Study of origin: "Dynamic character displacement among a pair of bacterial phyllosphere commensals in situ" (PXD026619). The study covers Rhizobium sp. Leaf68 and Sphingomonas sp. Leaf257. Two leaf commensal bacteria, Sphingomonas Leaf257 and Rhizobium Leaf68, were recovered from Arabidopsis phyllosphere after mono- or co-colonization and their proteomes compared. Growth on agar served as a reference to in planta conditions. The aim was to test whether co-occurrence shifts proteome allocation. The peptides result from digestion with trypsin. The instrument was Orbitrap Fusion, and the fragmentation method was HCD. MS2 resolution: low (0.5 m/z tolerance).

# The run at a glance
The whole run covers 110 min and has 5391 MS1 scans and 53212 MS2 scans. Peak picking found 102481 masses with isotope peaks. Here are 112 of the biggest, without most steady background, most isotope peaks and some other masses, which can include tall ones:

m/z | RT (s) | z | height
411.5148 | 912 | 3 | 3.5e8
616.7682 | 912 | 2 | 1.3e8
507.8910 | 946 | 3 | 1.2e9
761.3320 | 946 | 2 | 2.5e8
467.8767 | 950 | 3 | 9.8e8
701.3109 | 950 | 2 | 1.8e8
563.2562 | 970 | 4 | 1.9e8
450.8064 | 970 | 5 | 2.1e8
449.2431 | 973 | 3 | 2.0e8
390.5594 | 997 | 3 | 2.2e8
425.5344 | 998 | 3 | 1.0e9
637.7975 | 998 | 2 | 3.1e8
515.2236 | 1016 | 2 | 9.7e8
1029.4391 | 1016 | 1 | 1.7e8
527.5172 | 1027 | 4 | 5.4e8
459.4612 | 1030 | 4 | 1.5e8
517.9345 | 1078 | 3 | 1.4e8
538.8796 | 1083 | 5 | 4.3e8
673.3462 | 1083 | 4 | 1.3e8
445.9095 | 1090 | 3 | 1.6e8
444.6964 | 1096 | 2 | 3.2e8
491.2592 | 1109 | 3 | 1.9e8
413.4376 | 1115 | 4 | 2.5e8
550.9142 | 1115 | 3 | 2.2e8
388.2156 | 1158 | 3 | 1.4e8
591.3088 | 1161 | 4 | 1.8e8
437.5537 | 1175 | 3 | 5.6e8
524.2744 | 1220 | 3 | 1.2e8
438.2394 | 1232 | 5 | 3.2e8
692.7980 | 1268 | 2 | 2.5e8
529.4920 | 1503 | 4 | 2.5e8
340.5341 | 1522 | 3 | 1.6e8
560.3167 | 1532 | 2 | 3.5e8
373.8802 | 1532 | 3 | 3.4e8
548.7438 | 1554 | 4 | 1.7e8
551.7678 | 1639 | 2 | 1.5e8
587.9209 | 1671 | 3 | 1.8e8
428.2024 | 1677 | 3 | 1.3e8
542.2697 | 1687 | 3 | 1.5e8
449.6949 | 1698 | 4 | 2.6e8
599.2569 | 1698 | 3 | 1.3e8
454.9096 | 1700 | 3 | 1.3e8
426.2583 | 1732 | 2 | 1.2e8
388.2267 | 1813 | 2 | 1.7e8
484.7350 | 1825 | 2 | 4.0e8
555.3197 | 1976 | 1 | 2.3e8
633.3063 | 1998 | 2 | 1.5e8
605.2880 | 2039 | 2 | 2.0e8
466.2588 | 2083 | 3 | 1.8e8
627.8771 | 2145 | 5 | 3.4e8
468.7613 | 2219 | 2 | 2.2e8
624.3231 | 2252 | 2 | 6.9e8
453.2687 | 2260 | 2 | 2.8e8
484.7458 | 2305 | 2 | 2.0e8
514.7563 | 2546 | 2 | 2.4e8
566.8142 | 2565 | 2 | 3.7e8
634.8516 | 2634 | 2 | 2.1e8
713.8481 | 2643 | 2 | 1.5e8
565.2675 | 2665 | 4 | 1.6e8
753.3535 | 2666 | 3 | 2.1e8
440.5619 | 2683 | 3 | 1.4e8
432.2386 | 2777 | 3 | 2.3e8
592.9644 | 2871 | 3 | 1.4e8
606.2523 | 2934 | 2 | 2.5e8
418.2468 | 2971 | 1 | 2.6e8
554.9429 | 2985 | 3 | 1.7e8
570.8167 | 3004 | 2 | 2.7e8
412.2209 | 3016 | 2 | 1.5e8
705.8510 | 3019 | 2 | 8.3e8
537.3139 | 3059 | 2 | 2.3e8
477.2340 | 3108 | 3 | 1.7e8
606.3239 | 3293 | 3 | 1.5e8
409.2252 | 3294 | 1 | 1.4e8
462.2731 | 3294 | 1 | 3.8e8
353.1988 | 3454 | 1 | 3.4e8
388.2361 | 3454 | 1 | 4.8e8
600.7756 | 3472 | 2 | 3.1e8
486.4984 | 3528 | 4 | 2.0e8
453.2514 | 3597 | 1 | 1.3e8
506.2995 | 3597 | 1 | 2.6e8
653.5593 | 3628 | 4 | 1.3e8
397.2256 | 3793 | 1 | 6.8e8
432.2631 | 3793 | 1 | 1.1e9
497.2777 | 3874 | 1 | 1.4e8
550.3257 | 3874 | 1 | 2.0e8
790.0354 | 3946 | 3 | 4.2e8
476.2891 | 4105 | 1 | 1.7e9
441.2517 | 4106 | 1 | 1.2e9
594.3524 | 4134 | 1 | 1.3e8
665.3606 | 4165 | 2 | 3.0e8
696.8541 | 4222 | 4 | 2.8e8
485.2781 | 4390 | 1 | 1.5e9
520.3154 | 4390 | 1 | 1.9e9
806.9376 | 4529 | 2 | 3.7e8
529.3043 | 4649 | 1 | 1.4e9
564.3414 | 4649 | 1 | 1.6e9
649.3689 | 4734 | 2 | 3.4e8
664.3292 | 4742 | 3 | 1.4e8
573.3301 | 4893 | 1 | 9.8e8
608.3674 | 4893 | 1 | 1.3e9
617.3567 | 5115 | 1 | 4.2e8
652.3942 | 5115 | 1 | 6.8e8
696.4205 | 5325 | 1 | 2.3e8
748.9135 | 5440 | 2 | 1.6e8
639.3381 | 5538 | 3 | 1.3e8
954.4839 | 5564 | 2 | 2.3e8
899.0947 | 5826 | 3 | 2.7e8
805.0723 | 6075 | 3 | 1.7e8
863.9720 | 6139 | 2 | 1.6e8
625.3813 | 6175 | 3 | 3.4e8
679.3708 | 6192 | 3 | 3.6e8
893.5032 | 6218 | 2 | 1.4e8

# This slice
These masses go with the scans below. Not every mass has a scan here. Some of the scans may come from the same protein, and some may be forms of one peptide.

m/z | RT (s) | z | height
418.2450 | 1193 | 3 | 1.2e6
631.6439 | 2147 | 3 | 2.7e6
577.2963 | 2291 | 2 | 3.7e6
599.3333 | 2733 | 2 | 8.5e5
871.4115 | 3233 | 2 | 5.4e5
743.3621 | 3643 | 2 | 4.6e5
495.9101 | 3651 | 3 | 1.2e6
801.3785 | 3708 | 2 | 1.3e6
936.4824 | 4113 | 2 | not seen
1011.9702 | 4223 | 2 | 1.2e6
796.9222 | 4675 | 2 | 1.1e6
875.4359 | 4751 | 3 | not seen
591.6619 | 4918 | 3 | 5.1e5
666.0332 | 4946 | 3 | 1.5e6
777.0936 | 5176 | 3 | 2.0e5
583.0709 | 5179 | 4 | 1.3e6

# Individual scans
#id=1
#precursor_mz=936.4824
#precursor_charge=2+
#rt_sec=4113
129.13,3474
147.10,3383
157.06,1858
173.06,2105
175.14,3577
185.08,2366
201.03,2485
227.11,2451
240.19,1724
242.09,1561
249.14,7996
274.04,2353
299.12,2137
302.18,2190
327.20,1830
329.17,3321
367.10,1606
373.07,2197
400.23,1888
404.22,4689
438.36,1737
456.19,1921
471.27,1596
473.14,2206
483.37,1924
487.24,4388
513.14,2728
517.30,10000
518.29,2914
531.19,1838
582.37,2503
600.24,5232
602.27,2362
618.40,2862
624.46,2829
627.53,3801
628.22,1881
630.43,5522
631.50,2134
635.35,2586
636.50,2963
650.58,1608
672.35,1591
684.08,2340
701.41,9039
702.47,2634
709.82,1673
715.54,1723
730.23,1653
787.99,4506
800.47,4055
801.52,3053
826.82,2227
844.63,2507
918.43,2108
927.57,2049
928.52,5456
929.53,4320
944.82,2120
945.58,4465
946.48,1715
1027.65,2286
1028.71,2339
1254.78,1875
Top candidate: AEGDTGSPEVQVAILTQR picked at isotope +1 (highly likely)
Fragment annotation:
157.06 y1-H2O+
173.06 a2+
175.14 y1+
201.03 b2+
373.07 b4+
404.22 y3+
456.19 b5-H2O+
513.14 b6-H2O+
517.30 y4+
518.29 y4+ isotope
531.19 b6+
600.24 b7-H2O+
618.40 y11-H2O++ or b7+
627.53 y11++
630.43 y5+
631.50 y5+ isotope
701.41 y6+
702.47 y6+ isotope
800.47 y7+
928.52 y8+
1027.65 y9+

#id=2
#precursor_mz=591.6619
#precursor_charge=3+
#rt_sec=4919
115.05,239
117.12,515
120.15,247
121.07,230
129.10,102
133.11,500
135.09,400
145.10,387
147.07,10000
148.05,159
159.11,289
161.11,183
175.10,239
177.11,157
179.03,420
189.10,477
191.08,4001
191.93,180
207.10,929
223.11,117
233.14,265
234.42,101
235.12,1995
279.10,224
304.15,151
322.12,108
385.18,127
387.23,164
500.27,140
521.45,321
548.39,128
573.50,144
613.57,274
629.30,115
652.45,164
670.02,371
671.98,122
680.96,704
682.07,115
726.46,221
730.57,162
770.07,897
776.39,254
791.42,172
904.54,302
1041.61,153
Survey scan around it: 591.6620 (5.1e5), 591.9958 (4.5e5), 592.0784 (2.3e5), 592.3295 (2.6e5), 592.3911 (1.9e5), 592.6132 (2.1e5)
Top candidate: SFSLIAIHKFEIPDR (almost certain)
Fragment annotation:
120.15 immonium F
175.10 y1+
207.10 a2+
235.12 b2+
521.45 y8++
613.57 y10++
670.02 y11++
726.46 y12++
770.07 y13++
776.39 y6+
904.54 y7+

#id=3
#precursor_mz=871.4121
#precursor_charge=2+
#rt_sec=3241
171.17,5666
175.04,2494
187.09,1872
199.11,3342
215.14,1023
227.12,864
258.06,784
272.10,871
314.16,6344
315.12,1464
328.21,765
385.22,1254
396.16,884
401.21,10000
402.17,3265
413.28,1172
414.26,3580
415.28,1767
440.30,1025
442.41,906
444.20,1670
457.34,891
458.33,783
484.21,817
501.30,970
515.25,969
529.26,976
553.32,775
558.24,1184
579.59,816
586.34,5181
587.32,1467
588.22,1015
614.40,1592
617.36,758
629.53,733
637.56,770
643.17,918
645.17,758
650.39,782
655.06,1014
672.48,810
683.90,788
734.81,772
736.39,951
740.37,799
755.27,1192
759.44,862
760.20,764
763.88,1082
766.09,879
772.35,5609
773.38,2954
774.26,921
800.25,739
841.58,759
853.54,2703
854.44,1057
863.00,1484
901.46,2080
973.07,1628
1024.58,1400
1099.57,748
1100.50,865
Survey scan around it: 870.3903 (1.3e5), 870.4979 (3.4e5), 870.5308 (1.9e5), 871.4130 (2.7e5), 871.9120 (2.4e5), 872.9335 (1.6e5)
Top candidate: VVDVDDGGNVWGQPER (almost certain)
Fragment annotation:
171.17 a2+
175.04 y1+
199.11 b2+
314.16 b3+
385.22 a4+
401.21 y3+
402.17 y3+ isotope
413.28 b4+
529.26 y4+
586.34 y5+
587.32 y5+ isotope
643.17 b6+
740.37 b8-NH3+
772.35 y6+
773.38 y6+ isotope
1099.57 y10+

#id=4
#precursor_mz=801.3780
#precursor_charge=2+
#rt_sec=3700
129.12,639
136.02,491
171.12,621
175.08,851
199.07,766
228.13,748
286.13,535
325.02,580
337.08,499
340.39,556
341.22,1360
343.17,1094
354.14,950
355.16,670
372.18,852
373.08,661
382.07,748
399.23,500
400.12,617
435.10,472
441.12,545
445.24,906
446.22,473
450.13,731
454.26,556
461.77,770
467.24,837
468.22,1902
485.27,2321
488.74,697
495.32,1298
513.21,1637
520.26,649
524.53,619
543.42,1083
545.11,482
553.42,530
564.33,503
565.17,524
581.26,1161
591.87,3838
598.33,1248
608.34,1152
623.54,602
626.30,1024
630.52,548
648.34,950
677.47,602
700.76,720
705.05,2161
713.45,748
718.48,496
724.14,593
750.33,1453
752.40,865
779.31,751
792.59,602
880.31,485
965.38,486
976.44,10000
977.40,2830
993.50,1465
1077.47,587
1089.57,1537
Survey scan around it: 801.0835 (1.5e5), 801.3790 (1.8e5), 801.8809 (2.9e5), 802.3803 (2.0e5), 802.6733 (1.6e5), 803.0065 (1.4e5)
Top candidate: LGDGGLLPEGEEMER (almost certain)
Fragment annotation:
171.12 b2+
175.08 y1+
325.02 b4-H2O+
343.17 b4+
372.18 a5+
382.07 b5-H2O+
400.12 b5+
435.10 y3+
485.27 a6+
488.74 y8++
495.32 b6-H2O+
513.21 b6+
564.33 y4+
598.33 a7+
608.34 b7-H2O+
626.30 b7+
630.52 y11++
750.33 y6+
976.44 y8+
977.40 y8+ isotope
1089.57 y9+

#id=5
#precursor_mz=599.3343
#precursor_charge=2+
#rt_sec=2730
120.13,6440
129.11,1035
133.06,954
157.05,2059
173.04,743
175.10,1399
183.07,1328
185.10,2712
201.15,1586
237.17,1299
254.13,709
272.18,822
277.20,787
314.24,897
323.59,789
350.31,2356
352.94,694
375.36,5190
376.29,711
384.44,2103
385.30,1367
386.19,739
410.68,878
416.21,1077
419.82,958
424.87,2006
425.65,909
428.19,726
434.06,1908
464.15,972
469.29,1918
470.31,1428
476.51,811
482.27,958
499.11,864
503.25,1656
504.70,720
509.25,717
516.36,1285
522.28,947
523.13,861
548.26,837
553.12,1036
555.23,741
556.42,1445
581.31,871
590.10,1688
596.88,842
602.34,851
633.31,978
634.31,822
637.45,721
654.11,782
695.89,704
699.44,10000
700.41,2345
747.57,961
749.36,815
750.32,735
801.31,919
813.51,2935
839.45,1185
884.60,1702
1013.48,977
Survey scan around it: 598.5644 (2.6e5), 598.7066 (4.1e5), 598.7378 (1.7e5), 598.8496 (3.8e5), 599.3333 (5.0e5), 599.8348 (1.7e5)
Top candidate: LAEANPVSGALR (almost certain)
Fragment annotation:
157.05 y1-H2O+ or a2+
175.10 y1+
185.10 b2+
314.24 b3+
350.31 y7++
416.21 y4+
482.27 b5-NH3+
503.25 y5+
602.34 y6+
699.44 y7+
700.41 y7+ isotope
813.51 y8+
839.45 b9+
884.60 y9+
1013.48 y10+

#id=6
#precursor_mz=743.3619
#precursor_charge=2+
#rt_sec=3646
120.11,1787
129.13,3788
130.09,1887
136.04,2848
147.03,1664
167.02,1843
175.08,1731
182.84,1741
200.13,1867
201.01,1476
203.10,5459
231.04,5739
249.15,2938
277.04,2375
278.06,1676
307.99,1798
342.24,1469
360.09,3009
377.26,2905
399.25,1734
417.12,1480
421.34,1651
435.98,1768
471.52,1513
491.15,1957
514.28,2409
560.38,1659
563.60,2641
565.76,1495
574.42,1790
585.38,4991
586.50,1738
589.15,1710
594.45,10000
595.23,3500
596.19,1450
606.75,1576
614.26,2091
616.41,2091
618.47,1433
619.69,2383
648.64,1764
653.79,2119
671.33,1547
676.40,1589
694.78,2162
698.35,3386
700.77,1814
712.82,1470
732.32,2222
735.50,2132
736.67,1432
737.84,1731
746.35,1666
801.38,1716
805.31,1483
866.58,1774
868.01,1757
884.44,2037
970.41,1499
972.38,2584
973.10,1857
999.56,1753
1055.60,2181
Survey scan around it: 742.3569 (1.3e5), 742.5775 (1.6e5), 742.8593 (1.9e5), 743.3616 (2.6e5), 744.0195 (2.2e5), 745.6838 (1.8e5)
Top candidate: TEEAGGGWIAHVMK (almost certain)
Fragment annotation:
129.13 y1-H2O+
147.03 y1+
203.10 a2+
231.04 b2+
360.09 b3+
377.26 y3+
514.28 y4+
585.38 y5+
586.50 y5+ isotope
698.35 y6+
884.44 y7+
972.38 b10+
1055.60 y10+

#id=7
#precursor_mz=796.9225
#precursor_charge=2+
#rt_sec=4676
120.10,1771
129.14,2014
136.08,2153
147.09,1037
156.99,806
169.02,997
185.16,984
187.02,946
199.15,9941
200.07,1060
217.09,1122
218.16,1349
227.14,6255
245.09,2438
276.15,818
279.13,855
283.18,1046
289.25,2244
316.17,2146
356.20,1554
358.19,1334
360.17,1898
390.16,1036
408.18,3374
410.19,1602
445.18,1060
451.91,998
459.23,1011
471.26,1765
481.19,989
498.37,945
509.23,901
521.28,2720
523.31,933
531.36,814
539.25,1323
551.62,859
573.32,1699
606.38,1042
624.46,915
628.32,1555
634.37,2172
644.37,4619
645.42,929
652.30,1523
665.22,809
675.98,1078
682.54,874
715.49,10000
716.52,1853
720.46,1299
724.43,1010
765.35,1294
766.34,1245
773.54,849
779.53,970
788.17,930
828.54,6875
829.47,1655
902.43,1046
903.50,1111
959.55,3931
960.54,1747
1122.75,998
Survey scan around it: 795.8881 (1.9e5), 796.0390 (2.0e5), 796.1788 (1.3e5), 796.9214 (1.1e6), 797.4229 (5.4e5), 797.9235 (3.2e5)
Top candidate: LIEDYMIAANVAAAK (almost certain)
Fragment annotation:
129.14 y1-H2O+
136.08 immonium Y
147.09 y1+
199.15 a2+
218.16 y2+
227.14 b2+
289.25 y3+
356.20 b3+
358.19 y8++
360.17 y4+
459.23 y5+
471.26 b4+
573.32 y6+
606.38 a5+
634.37 b5+
644.37 y7+
645.42 y7+ isotope
715.49 y8+
716.52 y8+ isotope
765.35 b6+
788.17 parent-H2O++
828.54 y9+
829.47 y9+ isotope
959.55 y10+
960.54 y10+ isotope
1122.75 y11+

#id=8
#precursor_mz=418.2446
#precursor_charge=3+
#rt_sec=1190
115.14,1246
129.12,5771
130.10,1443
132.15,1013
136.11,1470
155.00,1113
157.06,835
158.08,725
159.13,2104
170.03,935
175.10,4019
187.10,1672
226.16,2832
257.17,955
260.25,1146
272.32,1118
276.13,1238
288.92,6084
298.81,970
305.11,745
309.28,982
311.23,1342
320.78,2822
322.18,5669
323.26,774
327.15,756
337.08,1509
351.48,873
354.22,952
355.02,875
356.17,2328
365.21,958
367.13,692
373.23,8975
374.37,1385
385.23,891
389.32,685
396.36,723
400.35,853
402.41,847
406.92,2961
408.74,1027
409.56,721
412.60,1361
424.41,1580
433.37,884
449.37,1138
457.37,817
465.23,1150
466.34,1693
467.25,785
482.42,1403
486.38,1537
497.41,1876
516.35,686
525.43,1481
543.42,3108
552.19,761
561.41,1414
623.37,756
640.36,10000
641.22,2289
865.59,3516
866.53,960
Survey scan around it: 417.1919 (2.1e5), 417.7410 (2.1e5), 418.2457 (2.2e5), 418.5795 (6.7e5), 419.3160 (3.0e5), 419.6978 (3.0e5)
Top candidate: MKKPQPGLPTR (almost certain)
Fragment annotation:
175.10 y1+
260.25 b2+
272.32 y5++
276.13 y2+
320.78 y6++
356.17 b6++ or y3-NH3+
373.23 y3+
374.37 y3+ isotope
412.60 parent-H2O+++
433.37 y8++
486.38 y4+
497.41 y9++
543.42 y5+
561.41 y10++
623.37 y6-NH3+
640.36 y6+
641.22 y6+ isotope
865.59 y8+
866.53 y8+ isotope

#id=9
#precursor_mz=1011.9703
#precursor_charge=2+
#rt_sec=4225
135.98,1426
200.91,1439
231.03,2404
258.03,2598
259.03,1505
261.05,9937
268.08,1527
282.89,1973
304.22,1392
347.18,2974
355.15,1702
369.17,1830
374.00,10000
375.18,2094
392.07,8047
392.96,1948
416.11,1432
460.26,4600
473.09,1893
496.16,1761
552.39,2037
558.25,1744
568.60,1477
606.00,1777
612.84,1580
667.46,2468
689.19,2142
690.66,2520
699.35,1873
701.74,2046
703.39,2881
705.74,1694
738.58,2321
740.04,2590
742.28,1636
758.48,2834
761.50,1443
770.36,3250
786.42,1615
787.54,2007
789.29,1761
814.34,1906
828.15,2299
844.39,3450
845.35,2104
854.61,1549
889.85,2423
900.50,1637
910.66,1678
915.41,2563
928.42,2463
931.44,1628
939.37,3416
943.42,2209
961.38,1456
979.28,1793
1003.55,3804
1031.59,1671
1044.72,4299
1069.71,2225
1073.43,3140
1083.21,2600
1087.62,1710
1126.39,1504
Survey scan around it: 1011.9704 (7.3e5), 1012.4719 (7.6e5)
Top candidate: EMMVSDTGGAEAGDLVLAEK (highly likely)
Fragment annotation:
261.05 b2+
347.18 y3+
374.00 b3-H2O+
375.18 b3-H2O+ isotope
392.07 b3+
392.96 b3+ isotope
460.26 y4+
473.09 b4-H2O+
558.25 y11++
770.36 y7-NH3+
787.54 y7+
844.39 y8+
845.35 y8+ isotope
915.41 y9+
961.38 b10-H2O+
979.28 b10+
1044.72 y10+

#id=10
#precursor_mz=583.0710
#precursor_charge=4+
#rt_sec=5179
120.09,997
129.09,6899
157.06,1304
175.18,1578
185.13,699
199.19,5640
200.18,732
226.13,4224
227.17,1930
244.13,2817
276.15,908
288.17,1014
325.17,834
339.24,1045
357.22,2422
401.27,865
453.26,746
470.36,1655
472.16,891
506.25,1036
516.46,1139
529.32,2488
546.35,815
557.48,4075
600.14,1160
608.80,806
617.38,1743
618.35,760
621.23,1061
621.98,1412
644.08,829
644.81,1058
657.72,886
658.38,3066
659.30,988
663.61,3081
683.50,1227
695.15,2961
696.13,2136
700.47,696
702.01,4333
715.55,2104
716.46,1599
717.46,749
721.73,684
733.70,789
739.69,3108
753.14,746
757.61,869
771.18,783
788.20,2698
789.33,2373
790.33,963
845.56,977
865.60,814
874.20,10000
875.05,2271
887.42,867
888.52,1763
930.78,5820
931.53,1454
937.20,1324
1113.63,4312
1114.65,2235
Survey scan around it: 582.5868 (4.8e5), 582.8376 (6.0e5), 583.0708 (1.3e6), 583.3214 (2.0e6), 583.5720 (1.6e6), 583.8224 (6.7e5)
Top candidate: IIDKIGDADFKPQVMEQILR (almost certain)
Fragment annotation:
120.09 immonium F
157.06 y1-H2O+
175.18 y1+
199.19 a2+
288.17 y2+
401.27 y3+
453.26 b4-NH3+
470.36 b4+
529.32 y4+
557.48 y9++
608.80 b11++
658.38 y5+
659.30 y5+ isotope
663.61 y17+++
695.15 y11++
702.01 y18+++
721.73 b13++
739.69 y19+++
771.18 b14++
788.20 y13++
845.56 y14++
874.20 y15++
888.52 y7+
930.78 y16++
1113.63 y9+
1114.65 y9+ isotope

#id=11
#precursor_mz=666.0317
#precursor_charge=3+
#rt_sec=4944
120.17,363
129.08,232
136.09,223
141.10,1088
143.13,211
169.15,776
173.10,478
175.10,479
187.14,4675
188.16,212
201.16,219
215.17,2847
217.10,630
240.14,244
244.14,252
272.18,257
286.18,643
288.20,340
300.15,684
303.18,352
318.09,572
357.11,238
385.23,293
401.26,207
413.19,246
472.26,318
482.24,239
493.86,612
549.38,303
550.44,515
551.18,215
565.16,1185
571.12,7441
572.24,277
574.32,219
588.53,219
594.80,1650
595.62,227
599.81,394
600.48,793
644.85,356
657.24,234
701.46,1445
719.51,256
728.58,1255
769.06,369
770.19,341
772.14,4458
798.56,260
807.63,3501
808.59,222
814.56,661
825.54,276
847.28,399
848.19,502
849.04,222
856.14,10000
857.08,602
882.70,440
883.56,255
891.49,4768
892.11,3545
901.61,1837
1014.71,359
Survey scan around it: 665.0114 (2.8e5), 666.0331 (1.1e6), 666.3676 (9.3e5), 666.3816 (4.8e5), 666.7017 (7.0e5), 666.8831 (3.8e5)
Top candidate: TIAPASEQVLGVLREEAGR (almost certain)
Fragment annotation:
175.10 y1+
187.14 a2+
215.17 b2+
303.18 y3+
493.86 y9++
550.44 y10++
565.16 y16-H2O+++
571.12 y16+++
594.80 y17+++
599.81 y11++
728.58 y13++
772.14 y14++
807.63 y15++
856.14 y16++
891.49 y17++

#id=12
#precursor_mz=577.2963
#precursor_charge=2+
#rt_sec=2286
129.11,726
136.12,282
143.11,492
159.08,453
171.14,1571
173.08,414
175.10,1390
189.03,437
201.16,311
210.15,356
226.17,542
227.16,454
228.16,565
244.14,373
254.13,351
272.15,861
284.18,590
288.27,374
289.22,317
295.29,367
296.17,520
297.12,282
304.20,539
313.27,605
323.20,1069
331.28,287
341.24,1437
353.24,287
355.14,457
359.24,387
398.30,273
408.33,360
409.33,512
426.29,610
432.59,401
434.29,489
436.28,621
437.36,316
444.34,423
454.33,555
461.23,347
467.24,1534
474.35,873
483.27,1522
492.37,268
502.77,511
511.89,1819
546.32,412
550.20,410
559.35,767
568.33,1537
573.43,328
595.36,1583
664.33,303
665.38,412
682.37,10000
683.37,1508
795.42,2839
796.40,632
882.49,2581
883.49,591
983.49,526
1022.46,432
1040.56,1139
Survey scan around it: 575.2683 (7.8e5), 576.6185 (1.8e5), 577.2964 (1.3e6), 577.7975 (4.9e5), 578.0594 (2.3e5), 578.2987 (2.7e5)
Top candidate: LGTSISQYER (almost certain)
Fragment annotation:
136.12 immonium Y
143.11 a2+
171.14 b2+
175.10 y1+
244.14 a3+
254.13 b3-H2O+
272.15 b3+
304.20 y2+
331.28 a4+
341.24 b4-H2O+
359.24 b4+
398.30 y6++
444.34 a5+
454.33 b5-H2O+
467.24 y3+
483.27 y8-H2O++
492.37 y8++
511.89 y9-H2O++
559.35 b6+
568.33 parent-H2O++
595.36 y4+
664.33 y5-H2O+
665.38 y5-NH3+
682.37 y5+
683.37 y5+ isotope
795.42 y6+
796.40 y6+ isotope
882.49 y7+
883.49 y7+ isotope
983.49 y8+
1022.46 y9-H2O+
1040.56 y9+

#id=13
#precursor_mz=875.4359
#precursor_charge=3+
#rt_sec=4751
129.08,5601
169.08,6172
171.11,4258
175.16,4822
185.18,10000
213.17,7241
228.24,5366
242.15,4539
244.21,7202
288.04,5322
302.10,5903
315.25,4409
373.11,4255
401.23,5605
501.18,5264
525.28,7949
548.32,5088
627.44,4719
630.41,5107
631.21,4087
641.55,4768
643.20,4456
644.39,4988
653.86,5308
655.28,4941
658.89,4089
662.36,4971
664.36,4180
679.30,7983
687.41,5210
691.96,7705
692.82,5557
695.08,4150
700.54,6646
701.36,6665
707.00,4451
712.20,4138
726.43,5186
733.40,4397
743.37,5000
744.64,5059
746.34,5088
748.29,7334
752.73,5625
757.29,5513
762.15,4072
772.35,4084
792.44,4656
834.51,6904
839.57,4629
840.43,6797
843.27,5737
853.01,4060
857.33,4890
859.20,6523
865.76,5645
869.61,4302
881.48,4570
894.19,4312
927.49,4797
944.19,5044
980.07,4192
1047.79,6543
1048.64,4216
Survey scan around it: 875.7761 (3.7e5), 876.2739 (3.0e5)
Top candidate: unassigned

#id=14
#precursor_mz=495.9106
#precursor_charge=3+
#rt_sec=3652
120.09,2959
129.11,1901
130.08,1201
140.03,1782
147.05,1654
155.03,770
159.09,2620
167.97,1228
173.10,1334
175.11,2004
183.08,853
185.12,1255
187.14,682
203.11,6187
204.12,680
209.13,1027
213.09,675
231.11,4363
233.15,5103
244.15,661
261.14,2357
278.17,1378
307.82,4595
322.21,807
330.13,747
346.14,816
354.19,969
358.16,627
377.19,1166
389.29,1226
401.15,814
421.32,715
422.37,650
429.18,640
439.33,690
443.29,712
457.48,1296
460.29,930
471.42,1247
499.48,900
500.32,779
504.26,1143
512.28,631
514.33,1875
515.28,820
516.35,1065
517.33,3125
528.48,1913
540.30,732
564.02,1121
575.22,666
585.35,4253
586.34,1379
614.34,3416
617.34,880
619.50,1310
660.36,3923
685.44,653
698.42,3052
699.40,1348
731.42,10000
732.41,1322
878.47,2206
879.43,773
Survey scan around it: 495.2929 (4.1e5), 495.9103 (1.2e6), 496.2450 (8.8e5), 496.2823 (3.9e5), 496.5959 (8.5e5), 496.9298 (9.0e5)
The same neutral mass as scan 6, in a different charge state and at about the same time. Shared peaks include that scan's b2+, y1+, y3+, y4+, y5+ and y6+.
Top candidate: TEEAGGGWIAHVMK (almost certain)
Fragment annotation:
129.11 y1-H2O+
147.05 y1+
159.09 immonium W
203.11 a2+
213.09 b2-H2O+
231.11 b2+
261.14 y2-NH3+
278.17 y2+
377.19 y3+
471.42 y8++
514.33 y4+
515.28 y4+ isotope
528.48 y10++
564.02 y11++
585.35 y5+
586.34 y5+ isotope
619.50 y12-H2O++
698.42 y6+
699.40 y6+ isotope

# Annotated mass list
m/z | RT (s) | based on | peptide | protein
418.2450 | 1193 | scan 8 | MKKPQPGLPTR | rnr
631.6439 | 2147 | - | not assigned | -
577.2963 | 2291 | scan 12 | LGTSISQYER | rnr
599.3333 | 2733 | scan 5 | LAEANPVSGALR | rnr
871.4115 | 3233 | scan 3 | VVDVDDGGNVWGQPER | rnr
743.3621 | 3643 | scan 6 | TEEAGGGWIAHVMK | rnr
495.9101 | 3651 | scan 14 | TEEAGGGWIAHVMK | rnr
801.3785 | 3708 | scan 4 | LGDGGLLPEGEEMER | rnr
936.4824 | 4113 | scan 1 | AEGDTGSPEVQVAILTQR picked at isotope +1 | rpsO
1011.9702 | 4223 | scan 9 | EMMVSDTGGAEAGDLVLAEK | rnr
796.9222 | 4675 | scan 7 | LIEDYMIAANVAAAK | rnr
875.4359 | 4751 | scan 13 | not assigned | -
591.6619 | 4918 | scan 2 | SFSLIAIHKFEIPDR | rnr
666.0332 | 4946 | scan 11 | TIAPASEQVLGVLREEAGR | rnr
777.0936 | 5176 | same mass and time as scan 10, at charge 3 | IIDKIGDADFKPQVMEQILR | rnr
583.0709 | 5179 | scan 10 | IIDKIGDADFKPQVMEQILR | rnr

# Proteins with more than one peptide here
- Scans 2, 3, 4, 5, 6, 7, 8, 9, 10, 11, 12 and 14: 11 peptides of Ribonuclease R (rnr, A0ABU5LUE4, Sphingomonas sanguinis). These scans cover residues 1-11, 79-94, 125-157, 170-189, 212-226, 445-459, 509-528, 575-599 and 688-699 of its 732 residues.